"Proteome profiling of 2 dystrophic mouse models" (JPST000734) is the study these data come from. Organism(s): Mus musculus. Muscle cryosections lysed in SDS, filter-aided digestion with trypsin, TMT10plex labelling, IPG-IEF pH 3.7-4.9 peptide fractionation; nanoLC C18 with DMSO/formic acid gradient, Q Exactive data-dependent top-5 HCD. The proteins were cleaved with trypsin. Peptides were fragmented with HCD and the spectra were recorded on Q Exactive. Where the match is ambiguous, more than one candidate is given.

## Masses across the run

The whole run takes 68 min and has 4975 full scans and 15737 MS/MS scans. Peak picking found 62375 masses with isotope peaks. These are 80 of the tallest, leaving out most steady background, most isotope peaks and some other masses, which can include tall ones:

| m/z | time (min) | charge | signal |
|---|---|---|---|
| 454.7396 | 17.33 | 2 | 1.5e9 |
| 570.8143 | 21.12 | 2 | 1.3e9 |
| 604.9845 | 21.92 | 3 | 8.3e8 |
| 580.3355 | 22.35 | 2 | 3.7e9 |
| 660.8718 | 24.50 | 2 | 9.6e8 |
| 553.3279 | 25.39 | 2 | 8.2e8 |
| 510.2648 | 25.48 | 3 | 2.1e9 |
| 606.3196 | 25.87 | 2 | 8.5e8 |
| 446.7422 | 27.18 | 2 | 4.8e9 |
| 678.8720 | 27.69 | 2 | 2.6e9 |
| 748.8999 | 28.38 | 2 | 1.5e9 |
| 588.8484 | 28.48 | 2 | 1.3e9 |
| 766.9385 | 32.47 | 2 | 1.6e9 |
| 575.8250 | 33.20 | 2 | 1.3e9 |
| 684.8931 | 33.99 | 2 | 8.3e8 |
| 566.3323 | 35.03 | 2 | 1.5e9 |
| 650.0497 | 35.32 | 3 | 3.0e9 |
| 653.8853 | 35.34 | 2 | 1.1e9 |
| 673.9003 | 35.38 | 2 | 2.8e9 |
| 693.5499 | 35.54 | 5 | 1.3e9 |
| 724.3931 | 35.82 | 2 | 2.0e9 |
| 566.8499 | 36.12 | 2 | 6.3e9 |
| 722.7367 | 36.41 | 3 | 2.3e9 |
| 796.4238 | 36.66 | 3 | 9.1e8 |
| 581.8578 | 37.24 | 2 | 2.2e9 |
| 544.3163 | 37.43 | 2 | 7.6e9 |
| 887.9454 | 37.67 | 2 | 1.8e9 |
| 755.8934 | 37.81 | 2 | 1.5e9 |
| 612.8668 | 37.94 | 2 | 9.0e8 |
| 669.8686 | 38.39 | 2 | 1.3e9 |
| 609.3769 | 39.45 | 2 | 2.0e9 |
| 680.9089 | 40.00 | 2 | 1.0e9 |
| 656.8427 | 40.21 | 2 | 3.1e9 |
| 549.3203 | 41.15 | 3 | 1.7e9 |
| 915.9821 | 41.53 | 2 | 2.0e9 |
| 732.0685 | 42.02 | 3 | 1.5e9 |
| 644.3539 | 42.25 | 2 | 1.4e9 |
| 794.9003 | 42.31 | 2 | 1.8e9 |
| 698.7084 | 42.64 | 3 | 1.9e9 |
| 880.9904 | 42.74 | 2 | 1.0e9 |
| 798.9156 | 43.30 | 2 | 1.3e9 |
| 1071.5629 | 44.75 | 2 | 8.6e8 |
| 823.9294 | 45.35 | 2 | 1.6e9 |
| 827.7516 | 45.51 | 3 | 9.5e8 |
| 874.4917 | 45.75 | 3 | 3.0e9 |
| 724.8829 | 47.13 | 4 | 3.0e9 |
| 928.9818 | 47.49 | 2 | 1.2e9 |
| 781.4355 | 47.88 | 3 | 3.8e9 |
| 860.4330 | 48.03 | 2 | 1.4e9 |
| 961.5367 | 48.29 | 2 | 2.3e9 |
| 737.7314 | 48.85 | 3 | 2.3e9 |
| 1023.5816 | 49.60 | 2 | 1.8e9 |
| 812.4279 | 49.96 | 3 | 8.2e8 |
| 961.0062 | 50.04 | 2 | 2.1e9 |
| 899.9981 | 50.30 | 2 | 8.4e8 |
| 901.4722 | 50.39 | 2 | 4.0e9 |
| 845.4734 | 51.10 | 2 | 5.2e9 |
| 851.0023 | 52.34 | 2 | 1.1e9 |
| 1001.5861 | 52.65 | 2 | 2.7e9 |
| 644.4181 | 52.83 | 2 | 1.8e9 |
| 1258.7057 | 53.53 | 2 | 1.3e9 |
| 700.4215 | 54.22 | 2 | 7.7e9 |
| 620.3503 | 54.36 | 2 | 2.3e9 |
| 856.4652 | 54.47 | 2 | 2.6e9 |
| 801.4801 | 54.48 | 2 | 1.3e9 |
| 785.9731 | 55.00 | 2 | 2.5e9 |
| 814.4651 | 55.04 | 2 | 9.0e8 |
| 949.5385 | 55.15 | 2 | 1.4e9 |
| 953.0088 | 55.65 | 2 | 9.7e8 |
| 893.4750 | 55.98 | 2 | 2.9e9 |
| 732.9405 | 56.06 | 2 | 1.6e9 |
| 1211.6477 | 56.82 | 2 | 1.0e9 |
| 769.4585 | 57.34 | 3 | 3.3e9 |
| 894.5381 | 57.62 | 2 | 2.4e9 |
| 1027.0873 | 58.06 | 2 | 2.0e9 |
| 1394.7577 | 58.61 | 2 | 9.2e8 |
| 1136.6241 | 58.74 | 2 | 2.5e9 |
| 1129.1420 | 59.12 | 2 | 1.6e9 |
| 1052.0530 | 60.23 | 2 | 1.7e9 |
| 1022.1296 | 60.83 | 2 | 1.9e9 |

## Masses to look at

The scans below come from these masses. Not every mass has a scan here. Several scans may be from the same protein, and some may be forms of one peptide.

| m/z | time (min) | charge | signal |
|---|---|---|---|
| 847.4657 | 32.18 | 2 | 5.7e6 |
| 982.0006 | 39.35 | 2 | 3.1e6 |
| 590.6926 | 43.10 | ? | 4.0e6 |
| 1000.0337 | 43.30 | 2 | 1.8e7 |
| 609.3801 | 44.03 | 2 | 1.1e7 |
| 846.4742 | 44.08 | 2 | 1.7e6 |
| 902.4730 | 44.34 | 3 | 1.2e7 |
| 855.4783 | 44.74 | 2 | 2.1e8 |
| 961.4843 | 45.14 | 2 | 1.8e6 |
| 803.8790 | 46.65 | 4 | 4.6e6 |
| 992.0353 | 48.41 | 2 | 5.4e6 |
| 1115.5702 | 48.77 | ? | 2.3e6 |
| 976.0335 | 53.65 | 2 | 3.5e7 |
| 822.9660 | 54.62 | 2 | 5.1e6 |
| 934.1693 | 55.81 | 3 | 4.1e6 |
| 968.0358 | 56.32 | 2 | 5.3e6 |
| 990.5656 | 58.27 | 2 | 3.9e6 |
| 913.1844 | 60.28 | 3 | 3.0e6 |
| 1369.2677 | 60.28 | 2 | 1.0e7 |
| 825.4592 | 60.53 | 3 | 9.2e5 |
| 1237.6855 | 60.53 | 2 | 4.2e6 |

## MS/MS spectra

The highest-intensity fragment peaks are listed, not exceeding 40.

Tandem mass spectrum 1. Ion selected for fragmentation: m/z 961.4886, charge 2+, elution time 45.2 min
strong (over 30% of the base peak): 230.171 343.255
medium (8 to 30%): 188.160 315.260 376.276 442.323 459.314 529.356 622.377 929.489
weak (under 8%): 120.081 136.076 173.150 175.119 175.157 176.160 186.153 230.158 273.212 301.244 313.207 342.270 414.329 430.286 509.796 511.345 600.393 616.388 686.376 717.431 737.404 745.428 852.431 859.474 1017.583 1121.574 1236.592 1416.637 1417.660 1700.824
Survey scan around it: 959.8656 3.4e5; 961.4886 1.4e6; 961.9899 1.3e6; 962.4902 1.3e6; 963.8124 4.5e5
Peptide matches:
1. (tmt)-LVSSENFDDYM(ox)K(tmt) - near certain
Annotated peaks: 120.081 imm F, 136.076 imm Y, 230.171 cleaved tag, 315.260 a1, 343.255 b1, 376.276 y1, 414.329 a2, 442.323 b2, 459.314 y2-CH4SO, 511.345 b3-H2O, 529.356 b3, 616.388 b4, 622.377 y3-CH4SO, 686.376 y3, 717.431 a5, 737.404 y4-CH4SO, 745.428 b5, 852.431 y5-CH4SO, 859.474 b6, 929.489 p-CH4SO 2+, 1121.574 b8, 1236.592 b9

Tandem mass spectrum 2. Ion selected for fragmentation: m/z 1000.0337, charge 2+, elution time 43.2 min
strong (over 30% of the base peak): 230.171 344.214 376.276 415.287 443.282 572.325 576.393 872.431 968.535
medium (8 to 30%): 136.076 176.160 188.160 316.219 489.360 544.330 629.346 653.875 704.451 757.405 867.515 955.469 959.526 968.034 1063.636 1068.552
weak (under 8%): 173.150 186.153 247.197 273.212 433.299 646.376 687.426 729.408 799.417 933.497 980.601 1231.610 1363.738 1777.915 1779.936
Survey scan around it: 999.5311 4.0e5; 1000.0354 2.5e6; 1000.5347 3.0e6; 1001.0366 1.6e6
Peptide matches:
1. (tmt)-NVEGQDM(ox)LYQSLK(tmt) - near certain
Annotated peaks: 136.076 imm Y, 230.171 cleaved tag, 316.219 a1, 344.214 b1, 376.276 y1, 415.287 a2, 443.282 b2, 489.360 y2, 544.330 a3, 572.325 b3, 576.393 y3, 629.346 b4, 687.426 y4-NH3, 704.451 y4, 729.408 a5, 757.405 b5, 867.515 y5, 872.431 b6, 955.469 b7-CH4SO, 968.034 p-CH4SO 2+, 968.535 p-CH4SO 2+ iso1, 980.601 y6, 1063.636 y7-CH4SO, 1068.552 b8-CH4SO, 1231.610 b9-CH4SO, 1363.738 y10-CH4SO

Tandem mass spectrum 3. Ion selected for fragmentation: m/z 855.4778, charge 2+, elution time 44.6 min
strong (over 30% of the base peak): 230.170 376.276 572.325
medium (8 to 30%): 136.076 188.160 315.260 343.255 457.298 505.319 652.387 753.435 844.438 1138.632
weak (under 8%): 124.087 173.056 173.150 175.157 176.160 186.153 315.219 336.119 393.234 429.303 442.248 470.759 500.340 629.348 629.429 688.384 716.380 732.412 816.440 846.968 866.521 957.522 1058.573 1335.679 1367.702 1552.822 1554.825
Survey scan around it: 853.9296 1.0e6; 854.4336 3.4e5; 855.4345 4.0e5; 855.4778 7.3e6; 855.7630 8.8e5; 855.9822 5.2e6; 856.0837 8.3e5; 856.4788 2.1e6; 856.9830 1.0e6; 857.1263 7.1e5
Peptide matches:
1. (tmt)-LNDGSQITFEK(tmt) - near certain
Annotated peaks: 173.056 DG internal, 230.170 cleaved tag, 315.260 a1, 343.255 b1, 376.276 y1, 429.303 a2, 457.298 b2, 505.319 y2, 572.325 b3, 629.348 b4, 652.387 y3, 688.384 a5, 716.380 b5, 753.435 y4, 816.440 a6, 844.438 b6, 846.968 p-NH3 2+, 866.521 y5, 957.522 b7, 1058.573 b8, 1138.632 y8, 1367.702 y10

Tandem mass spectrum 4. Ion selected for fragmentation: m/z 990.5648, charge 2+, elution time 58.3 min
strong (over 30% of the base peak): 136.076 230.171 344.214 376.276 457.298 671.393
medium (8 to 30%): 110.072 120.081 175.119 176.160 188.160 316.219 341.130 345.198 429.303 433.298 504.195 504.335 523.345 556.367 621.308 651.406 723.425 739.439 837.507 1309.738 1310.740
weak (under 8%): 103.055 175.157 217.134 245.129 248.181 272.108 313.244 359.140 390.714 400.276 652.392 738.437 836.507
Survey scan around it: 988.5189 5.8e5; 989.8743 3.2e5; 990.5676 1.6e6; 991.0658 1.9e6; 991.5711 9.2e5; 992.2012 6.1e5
Peptide matches:
1. (tmt)-NLVDPFVEVSFAGK(tmt) - near certain
Annotated peaks: 120.081 imm F, 217.134 PF-CO internal, 230.171 cleaved tag, 245.129 PF internal, 316.219 a1, 344.214 b1, 376.276 y1, 429.303 a2, 433.298 y2, 457.298 b2, 504.335 y3, 556.367 b3, 651.406 y4, 671.393 b4, 738.437 y5, 837.507 y6, 1309.738 y10

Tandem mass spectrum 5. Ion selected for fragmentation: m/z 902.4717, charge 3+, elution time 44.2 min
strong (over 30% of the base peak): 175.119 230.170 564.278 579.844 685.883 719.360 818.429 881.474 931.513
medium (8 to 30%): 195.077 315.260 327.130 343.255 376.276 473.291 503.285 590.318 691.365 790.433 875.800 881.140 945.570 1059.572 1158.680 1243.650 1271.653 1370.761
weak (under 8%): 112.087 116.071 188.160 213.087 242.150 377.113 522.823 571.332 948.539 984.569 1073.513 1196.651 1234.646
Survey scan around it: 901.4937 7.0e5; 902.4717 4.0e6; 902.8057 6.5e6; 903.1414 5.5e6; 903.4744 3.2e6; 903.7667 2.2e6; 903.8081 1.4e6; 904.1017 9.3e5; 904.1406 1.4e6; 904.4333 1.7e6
Peptide matches:
1. (tmt)-IC(cam)SEVLQM(ox)EPDNVNALK(tmt)DR - near certain
Annotated peaks: 112.087 imm R-NH3, 175.119 y1, 213.087 PD internal, 230.170 cleaved tag, 242.150 LQ internal, 315.260 a1, 327.130 PDN internal, 343.255 b1, 377.113 C(cam)SE internal, 473.291 y6 2+, 503.285 b2, 522.823 y7 2+, 571.332 y8-NH3 2+, 579.844 y8 2+, 590.318 b3, 685.883 y10 2+, 691.365 a4, 719.360 b4, 790.433 a5, 818.429 b5, 881.140 p-CH4SO 3+, 881.474 p-CH4SO 3+ iso1, 931.513 b6, 945.570 y6, 1059.572 b7, 1158.680 y8, 1271.653 b9-CH4SO, 1370.761 y10

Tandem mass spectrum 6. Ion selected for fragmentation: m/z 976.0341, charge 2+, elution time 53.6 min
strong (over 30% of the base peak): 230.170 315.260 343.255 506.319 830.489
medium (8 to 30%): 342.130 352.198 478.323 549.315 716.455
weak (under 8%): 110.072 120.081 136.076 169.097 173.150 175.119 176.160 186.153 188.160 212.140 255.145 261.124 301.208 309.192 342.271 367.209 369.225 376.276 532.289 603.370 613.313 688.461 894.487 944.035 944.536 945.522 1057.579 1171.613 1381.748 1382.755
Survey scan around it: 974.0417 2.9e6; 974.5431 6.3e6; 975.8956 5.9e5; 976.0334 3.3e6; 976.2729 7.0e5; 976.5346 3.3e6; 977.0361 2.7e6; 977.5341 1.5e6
Peptide matches:
1. (tmt)-IYPLPEDPAIPM(ox)PPR - near certain
Annotated peaks: 136.076 imm Y, 169.097 PA internal, 175.119 y1, 230.170 cleaved tag, 255.145 y2-NH3, 261.124 YP internal, 315.260 a1, 342.130 PED internal, 343.255 b1, 352.198 y3-NH3, 369.225 y3, 478.323 a2, 506.319 b2, 549.315 y5-CH4SO, 603.370 b3, 613.313 y5, 688.461 a4, 716.455 b4, 830.489 y8-CH4SO, 894.487 y8, 944.035 p-CH4SO 2+, 944.536 p-CH4SO 2+ iso1, 945.522 y9-CH4SO, 1057.579 b7, 1171.613 y11-CH4SO, 1381.748 y13-CH4SO, 1382.755 y13-CH4SO iso1

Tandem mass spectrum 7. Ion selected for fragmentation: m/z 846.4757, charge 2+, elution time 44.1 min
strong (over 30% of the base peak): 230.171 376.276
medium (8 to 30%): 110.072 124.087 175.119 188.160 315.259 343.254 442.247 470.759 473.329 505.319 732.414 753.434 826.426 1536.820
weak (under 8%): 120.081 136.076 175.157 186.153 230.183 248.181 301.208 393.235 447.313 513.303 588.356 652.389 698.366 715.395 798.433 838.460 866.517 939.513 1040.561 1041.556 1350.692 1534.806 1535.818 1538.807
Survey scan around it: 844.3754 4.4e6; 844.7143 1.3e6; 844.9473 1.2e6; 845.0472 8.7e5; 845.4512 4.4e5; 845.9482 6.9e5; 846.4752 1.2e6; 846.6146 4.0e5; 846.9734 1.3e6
Relative to scan 3, this peptide measures about 18.00 Da lighter. Shared peaks include that scan's b1, y1, y2, y3, y4 and y5. Shifted by that mass: scan 3's b5 to 698.366, b6 to 826.426, b7 to 939.513, b8 to 1040.561.
Peptide matches:
1. (tmt)-LND(-h2o)GSQITFEK(tmt) - likely
2. (tmt)-LNDGS(-h2o)QITFEK(tmt) - long shot
Localization is not certain.
Annotated peaks for the leading candidate: 120.081 imm F, 230.171 cleaved tag, 315.259 a1, 343.254 b1, 376.276 y1, 505.319 y2, 652.389 y3, 698.366 b5, 753.434 y4, 798.433 a6, 826.426 b6, 866.517 y5, 939.513 b7, 1040.561 b8

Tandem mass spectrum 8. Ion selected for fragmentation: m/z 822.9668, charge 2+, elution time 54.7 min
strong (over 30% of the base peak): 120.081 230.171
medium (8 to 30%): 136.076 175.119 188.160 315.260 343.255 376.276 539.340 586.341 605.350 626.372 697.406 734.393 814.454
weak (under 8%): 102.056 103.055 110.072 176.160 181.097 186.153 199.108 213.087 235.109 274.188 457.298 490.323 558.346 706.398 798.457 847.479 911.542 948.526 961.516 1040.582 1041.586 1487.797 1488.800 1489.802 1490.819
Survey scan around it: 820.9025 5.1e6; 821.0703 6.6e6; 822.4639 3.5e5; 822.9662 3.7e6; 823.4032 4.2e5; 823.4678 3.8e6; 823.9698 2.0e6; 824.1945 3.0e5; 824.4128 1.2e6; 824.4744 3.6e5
Peptide matches:
1. (tmt)-LFDELTASYK(tmt) - near certain
Annotated peaks: 102.056 imm E, 120.081 imm F, 136.076 imm Y, 230.171 cleaved tag, 315.260 a1, 343.255 b1, 376.276 y1, 490.323 b2, 539.340 y2, 605.350 b3, 626.372 y3, 697.406 y4, 706.398 a4, 734.393 b4, 798.457 y5, 814.454 p-NH3 2+, 847.479 b5, 911.542 y6, 948.526 b6, 1040.582 y7

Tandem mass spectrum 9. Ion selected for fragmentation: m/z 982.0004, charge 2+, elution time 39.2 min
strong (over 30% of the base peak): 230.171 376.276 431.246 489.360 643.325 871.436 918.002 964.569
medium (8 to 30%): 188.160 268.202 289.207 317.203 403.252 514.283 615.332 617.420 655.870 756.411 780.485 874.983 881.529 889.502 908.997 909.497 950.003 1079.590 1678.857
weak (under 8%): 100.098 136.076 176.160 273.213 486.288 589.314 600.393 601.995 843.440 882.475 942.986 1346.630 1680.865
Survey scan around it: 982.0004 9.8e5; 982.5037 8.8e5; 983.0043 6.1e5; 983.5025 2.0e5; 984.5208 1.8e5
Peptide matches:
1. (tmt)-SNM(ox)EIDM(ox)TYQLK(tmt) - near certain
Annotated peaks: 136.076 imm Y, 230.171 cleaved tag, 289.207 a1, 317.203 b1, 376.276 y1, 403.252 a2, 431.246 b2, 489.360 y2, 514.283 b3-CH4SO, 600.393 y3-NH3, 617.420 y3, 643.325 b4-CH4SO, 756.411 b5-CH4SO, 780.485 y4, 871.436 b6-CH4SO, 881.529 y5, 950.003 p-CH4SO 2+, 964.569 y6-CH4SO, 1079.590 y7-CH4SO

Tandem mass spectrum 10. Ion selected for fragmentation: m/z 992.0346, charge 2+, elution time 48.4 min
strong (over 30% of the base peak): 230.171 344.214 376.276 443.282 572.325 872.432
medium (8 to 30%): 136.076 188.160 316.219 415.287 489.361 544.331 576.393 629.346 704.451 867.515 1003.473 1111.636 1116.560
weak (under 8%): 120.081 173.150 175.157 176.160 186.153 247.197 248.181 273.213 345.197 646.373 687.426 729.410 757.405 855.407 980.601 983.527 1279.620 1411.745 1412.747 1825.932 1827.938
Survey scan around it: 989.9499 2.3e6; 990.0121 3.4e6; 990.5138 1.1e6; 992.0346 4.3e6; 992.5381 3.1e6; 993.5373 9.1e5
Against scan 2, the neutral mass is about 16.00 Da lighter. Shared peaks include that scan's b5, b6, y1, y2, y3, y4, y5 and y6.
Peptide matches:
1. (tmt)-NVEGQDMLYQSLK(tmt) - near certain
Annotated peaks: 136.076 imm Y, 230.171 cleaved tag, 316.219 a1, 344.214 b1, 376.276 y1, 415.287 a2, 443.282 b2, 489.361 y2, 544.331 a3, 572.325 b3, 576.393 y3, 629.346 b4, 687.426 y4-NH3, 704.451 y4, 729.410 a5, 757.405 b5, 855.407 b6-NH3, 867.515 y5, 872.432 b6, 980.601 y6, 983.527 p-NH3 2+, 1003.473 b7, 1111.636 y7, 1116.560 b8, 1279.620 b9, 1411.745 y10, 1412.747 y10 iso1

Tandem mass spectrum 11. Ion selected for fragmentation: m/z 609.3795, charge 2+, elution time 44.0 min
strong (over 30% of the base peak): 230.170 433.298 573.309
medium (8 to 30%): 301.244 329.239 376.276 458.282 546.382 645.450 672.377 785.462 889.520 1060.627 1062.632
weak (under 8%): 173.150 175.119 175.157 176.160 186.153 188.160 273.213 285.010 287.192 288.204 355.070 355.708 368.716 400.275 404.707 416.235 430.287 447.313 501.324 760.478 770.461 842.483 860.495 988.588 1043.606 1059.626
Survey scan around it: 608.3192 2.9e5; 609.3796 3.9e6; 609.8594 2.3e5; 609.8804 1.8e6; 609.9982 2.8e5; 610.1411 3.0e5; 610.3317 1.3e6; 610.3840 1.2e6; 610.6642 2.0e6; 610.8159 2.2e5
Peptide matches:
1. (tmt)-VEDVLGK(tmt) - near certain
Annotated peaks: 230.170 cleaved tag, 301.244 a1, 329.239 b1, 376.276 y1, 430.287 a2, 433.298 y2, 458.282 b2, 546.382 y3, 573.309 b3, 645.450 y4, 672.377 b4, 760.478 y5, 785.462 b5, 842.483 b6, 889.520 y6

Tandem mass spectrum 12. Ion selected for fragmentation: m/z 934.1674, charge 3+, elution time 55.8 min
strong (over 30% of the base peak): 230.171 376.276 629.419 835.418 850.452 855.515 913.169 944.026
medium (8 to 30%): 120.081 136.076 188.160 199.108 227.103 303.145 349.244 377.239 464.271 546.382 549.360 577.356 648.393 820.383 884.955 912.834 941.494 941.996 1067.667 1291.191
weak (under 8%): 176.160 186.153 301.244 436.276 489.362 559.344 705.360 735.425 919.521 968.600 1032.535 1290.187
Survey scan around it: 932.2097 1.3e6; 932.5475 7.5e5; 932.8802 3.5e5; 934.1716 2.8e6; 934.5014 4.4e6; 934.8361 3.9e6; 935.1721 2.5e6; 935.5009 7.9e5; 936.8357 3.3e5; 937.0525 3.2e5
Peptide matches:
1. (tmt)-FSIASDYRLE(me)EDVLPEM(ox)GIK(tmt) - long shot
2. (tmt)-FSIASDYRLEE(me)DVLPEM(ox)GIK(tmt) - long shot
3. (tmt)-FSIASDYRLEED(me)VLPEM(ox)GIK(tmt) - long shot
4. (tmt)-FSIASDYR(me)LEEDVLPEM(ox)GIK(tmt) - long shot
Localization is not certain.
Annotated peaks for the leading candidate: 120.081 imm F, 136.076 imm Y, 199.108 PE-CO internal, 227.103 PE internal, 230.171 cleaved tag, 349.244 a1, 376.276 y1, 377.239 b1, 436.276 a2, 464.271 b2, 489.362 y2, 546.382 y3, 549.360 a3, 559.344 b3-H2O, 577.356 b3, 629.419 y4-CH4SO, 648.393 b4, 735.425 b5, 835.418 b12 2+, 850.452 b6, 855.515 y6-CH4SO, 884.955 b13 2+, 912.834 p-CH4SO 3+, 913.169 p-CH4SO 3+ iso1, 919.521 y6, 941.494 b14 2+, 941.996 b14 2+ iso1, 968.600 y7-CH4SO, 1067.667 y8-CH4SO

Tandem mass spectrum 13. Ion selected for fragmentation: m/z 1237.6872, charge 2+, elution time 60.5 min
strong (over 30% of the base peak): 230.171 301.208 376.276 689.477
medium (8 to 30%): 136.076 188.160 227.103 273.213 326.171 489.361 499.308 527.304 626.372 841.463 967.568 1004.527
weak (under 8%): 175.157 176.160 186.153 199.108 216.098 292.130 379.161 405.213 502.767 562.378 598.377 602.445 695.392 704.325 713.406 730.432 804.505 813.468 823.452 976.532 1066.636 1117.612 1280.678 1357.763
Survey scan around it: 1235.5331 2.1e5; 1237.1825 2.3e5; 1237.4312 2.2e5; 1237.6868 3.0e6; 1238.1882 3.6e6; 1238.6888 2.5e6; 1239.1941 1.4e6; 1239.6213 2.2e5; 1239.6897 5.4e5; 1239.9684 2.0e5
Peptide matches:
1. (tmt)-APEVSQYIYQVYDSILK(tmt) - near certain
Annotated peaks: 136.076 imm Y, 199.108 PE-CO internal, 216.098 SQ internal, 227.103 PE internal, 230.171 cleaved tag, 273.213 a1, 292.130 QY internal, 301.208 b1, 326.171 PEV internal, 376.276 y1, 379.161 SQY internal, 405.213 QYI internal, 489.361 y2, 499.308 a3, 527.304 b3, 598.377 a4, 602.445 y3, 626.372 b4, 689.477 y4, 695.392 b5-H2O, 704.325 PEVSQY internal, 713.406 b5, 804.505 y5, 813.468 a6, 823.452 b6-H2O, 841.463 b6, 967.568 y6, 976.532 a7, 1004.527 b7, 1066.636 y7, 1117.612 b8, 1280.678 b9, 1357.763 y9

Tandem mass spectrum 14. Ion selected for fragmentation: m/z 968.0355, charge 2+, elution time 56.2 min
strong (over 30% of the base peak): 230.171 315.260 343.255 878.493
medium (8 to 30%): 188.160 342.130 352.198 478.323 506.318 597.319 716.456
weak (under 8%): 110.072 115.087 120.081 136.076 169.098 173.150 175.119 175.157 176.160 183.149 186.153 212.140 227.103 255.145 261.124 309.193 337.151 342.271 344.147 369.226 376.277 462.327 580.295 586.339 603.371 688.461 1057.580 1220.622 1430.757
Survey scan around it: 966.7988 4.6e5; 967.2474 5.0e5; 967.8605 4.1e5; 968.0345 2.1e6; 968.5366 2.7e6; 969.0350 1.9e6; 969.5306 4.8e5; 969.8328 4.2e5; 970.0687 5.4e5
Relative to scan 6, the neutral mass is about 16.00 Da lighter. The peaks in common include scan 6's b1, b2, b3, b4, b7, y1 and y3. Moved by the same mass: scan 6's y5 to 597.319, y8 to 878.493.
Peptide matches:
1. (tmt)-IYPLPEDPAIPMPPR - near certain
Annotated peaks: 136.076 imm Y, 169.098 PA internal, 175.119 y1, 227.103 PE internal, 230.171 cleaved tag, 255.145 y2-NH3, 261.124 YP internal, 315.260 a1, 342.130 PED internal, 343.255 b1, 352.198 y3-NH3, 369.226 y3, 478.323 a2, 506.318 b2, 580.295 y5-NH3, 597.319 y5, 603.371 b3, 688.461 a4, 716.456 b4, 878.493 y8, 1057.580 b7

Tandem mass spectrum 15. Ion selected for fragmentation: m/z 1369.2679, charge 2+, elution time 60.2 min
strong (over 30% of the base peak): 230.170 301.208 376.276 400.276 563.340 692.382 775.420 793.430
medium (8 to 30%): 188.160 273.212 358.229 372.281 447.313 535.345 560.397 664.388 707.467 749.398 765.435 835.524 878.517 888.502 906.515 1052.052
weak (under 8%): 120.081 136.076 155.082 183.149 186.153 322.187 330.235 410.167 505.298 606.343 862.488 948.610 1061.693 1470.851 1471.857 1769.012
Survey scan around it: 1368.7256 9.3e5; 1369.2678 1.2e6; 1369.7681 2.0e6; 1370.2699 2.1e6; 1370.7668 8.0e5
Peptide matches:
1. (tmt)-AVYETIPLSPGM(ox)GDLLQFIAK(tmt) - near certain
Annotated peaks: 120.081 imm F, 136.076 imm Y, 155.082 PG internal, 230.170 cleaved tag, 273.212 a1, 301.208 b1, 372.281 a2, 376.276 y1, 400.276 b2, 447.313 y2, 535.345 a3, 560.397 y3, 563.340 b3, 664.388 a4, 692.382 b4, 707.467 y4, 765.435 a5, 775.420 b5-H2O, 793.430 b5, 835.524 y5, 878.517 a6, 888.502 b6-H2O, 906.515 b6, 948.610 y6, 1061.693 y7, 1470.851 y12-CH4SO, 1471.857 y12-CH4SO iso1

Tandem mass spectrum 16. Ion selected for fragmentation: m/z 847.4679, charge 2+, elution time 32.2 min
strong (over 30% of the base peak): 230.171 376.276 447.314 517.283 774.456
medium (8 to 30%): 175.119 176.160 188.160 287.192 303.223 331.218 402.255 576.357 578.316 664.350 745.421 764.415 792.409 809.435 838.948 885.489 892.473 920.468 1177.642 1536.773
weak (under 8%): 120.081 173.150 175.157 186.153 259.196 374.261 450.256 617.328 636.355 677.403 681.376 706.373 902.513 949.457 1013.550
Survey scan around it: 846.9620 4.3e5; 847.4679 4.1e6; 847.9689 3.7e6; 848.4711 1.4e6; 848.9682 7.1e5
Peptide matches:
1. (tmt)-TADFQQPTEAK(tmt) - very likely
Annotated peaks: 120.081 imm F, 230.171 cleaved tag, 303.223 a1, 331.218 b1, 374.261 a2, 376.276 y1, 402.255 b2, 447.314 y2, 517.283 b3, 576.357 y3, 636.355 a4, 664.350 b4, 677.403 y4, 764.415 a5, 774.456 y5, 792.409 b5, 838.948 p-NH3 2+, 885.489 y6-NH3, 892.473 a6, 902.513 y6, 920.468 b6, 1013.550 y7-NH3, 1177.642 y8

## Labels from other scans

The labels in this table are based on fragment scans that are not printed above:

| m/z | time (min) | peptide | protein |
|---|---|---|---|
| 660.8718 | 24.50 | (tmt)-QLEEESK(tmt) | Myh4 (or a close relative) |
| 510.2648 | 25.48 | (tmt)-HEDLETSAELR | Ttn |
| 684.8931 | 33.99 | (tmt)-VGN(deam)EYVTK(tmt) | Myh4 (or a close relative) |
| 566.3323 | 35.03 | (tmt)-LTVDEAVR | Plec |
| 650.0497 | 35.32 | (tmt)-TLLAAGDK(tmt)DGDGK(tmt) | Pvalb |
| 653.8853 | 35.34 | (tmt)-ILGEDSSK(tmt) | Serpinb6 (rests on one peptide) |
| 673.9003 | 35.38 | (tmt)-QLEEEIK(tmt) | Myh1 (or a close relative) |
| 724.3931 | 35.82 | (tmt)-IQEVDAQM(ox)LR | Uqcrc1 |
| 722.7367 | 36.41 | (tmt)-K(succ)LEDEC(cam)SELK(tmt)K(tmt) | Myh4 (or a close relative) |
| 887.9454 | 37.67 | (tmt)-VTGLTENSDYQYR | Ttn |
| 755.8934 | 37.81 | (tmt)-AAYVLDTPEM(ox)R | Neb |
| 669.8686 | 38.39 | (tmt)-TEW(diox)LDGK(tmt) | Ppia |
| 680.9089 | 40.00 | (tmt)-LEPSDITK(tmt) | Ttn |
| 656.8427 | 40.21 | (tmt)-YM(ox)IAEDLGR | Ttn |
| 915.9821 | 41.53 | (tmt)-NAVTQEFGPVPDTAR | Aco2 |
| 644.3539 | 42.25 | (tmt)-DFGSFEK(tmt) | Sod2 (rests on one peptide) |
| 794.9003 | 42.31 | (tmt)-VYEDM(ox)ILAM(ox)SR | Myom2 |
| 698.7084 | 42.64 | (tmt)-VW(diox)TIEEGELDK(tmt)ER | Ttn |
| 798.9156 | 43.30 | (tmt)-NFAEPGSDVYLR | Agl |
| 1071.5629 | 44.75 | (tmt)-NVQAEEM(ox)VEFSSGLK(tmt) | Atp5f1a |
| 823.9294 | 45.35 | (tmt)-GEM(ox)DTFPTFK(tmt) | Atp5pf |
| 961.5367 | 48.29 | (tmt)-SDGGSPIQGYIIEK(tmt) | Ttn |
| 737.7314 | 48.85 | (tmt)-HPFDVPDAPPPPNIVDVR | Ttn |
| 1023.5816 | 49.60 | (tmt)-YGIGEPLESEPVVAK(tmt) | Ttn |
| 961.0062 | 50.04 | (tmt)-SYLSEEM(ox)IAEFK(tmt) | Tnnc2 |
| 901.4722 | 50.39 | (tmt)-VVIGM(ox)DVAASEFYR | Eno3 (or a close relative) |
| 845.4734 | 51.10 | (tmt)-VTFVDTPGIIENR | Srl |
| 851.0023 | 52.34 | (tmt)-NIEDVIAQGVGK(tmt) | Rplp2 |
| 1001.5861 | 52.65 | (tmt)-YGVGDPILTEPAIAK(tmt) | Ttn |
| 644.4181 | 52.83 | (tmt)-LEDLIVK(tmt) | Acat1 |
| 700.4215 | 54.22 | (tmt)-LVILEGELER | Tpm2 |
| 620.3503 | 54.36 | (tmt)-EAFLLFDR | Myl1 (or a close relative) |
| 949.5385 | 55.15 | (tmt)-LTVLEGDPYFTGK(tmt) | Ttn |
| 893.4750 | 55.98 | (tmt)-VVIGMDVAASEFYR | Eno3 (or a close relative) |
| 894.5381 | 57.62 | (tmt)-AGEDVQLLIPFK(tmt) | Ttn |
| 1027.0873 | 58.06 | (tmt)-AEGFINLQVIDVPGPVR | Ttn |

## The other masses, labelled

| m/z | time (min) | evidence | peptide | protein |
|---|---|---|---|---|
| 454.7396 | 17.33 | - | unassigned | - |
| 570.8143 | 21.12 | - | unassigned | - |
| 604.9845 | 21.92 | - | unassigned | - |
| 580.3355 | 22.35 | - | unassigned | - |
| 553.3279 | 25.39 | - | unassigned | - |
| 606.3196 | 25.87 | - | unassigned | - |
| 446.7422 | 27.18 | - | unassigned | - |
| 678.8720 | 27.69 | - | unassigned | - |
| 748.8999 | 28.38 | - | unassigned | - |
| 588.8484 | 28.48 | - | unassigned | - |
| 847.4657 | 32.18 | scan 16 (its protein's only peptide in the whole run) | (tmt)-TADFQQPTEAK(tmt) | Serpina3k (rests on one peptide) |
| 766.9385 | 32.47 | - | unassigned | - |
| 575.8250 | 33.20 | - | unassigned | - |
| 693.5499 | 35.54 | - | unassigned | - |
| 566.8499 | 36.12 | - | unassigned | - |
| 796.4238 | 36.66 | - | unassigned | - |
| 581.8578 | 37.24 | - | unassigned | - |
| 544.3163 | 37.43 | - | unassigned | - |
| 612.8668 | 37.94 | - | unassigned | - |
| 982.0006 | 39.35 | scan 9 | (tmt)-SNM(ox)EIDM(ox)TYQLK(tmt) | Rock2 |
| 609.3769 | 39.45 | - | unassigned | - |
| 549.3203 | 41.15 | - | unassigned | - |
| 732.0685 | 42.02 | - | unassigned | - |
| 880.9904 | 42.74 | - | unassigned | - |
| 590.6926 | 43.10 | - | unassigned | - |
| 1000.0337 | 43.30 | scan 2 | (tmt)-NVEGQDM(ox)LYQSLK(tmt) | Ap2b1 (or a close relative) |
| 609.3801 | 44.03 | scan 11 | (tmt)-VEDVLGK(tmt) | Dync1h1 |
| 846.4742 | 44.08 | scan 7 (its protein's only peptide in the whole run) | (tmt)-LND(-h2o)GSQITFEK(tmt) (site uncertain) | Aifm1 (rests on one peptide) |
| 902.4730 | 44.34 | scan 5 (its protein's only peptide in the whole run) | (tmt)-IC(cam)SEVLQM(ox)EPDNVNALK(tmt)DR | Dnajc3 (rests on one peptide) |
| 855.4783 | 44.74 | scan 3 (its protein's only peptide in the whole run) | (tmt)-LNDGSQITFEK(tmt) | Aifm1 (rests on one peptide) |
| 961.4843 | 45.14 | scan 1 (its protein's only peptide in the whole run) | (tmt)-LVSSENFDDYM(ox)K(tmt) | Fabp4 (rests on one peptide) |
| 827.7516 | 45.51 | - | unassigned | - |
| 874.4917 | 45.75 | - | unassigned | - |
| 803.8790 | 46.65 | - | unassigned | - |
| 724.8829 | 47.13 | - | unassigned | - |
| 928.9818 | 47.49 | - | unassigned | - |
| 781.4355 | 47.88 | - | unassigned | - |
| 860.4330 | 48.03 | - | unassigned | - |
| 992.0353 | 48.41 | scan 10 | (tmt)-NVEGQDMLYQSLK(tmt) | Ap2b1 (or a close relative) |
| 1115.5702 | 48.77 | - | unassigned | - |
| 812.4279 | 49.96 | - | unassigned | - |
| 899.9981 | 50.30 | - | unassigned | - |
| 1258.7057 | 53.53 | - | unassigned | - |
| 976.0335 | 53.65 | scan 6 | (tmt)-IYPLPEDPAIPM(ox)PPR | Dysf |
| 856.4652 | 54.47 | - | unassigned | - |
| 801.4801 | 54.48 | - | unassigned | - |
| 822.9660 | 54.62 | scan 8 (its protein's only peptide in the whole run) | (tmt)-LFDELTASYK(tmt) | Ppp2r5b (rests on one peptide) |
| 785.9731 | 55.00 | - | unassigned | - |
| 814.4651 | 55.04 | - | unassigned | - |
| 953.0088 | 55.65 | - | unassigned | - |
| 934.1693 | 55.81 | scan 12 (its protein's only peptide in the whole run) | (tmt)-FSIASDYRLE(me)EDVLPEM(ox)GIK(tmt) (site uncertain) | Serpina3k (rests on one peptide) |
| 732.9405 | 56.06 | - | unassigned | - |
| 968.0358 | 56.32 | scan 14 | (tmt)-IYPLPEDPAIPMPPR | Dysf |
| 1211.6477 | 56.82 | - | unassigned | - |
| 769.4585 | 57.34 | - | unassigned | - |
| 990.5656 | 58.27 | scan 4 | (tmt)-NLVDPFVEVSFAGK(tmt) | Dysf (or a close relative) |
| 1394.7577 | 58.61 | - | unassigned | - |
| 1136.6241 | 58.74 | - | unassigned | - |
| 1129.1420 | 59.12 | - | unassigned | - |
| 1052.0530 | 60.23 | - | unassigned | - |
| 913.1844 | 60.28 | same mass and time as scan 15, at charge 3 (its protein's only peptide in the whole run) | (tmt)-AVYETIPLSPGM(ox)GDLLQFIAK(tmt) | Phospho1 (rests on one peptide) |
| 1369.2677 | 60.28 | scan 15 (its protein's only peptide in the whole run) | (tmt)-AVYETIPLSPGM(ox)GDLLQFIAK(tmt) | Phospho1 (rests on one peptide) |
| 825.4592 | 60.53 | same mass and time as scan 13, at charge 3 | (tmt)-APEVSQYIYQVYDSILK(tmt) | Ap2b1 |
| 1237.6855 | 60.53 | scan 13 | (tmt)-APEVSQYIYQVYDSILK(tmt) | Ap2b1 |
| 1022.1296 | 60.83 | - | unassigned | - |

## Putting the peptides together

- Scans 2, 10 and 13: 2 peptides of AP-2 complex subunit beta (Ap2b1, Q9DBG3). These scans cover residues 880-892 and 920-936 of its 937 residues. 1 of the peptides could also come from a close relative.
- Scans 4, 6 and 14: 2 peptides of Dysferlin (Dysf, Q9ESD7). These scans cover residues 416-429 and 1561-1575 of its 2090 residues. 1 of the peptides could also come from a close relative.
- Scans 12 and 16: 2 peptides of Serine (or cysteine) peptidase inhibitor, clade A, member 3K (Serpina3k, A0A0R4J0I1). These scans cover residues 166-176 and 315-334 of its 418 residues.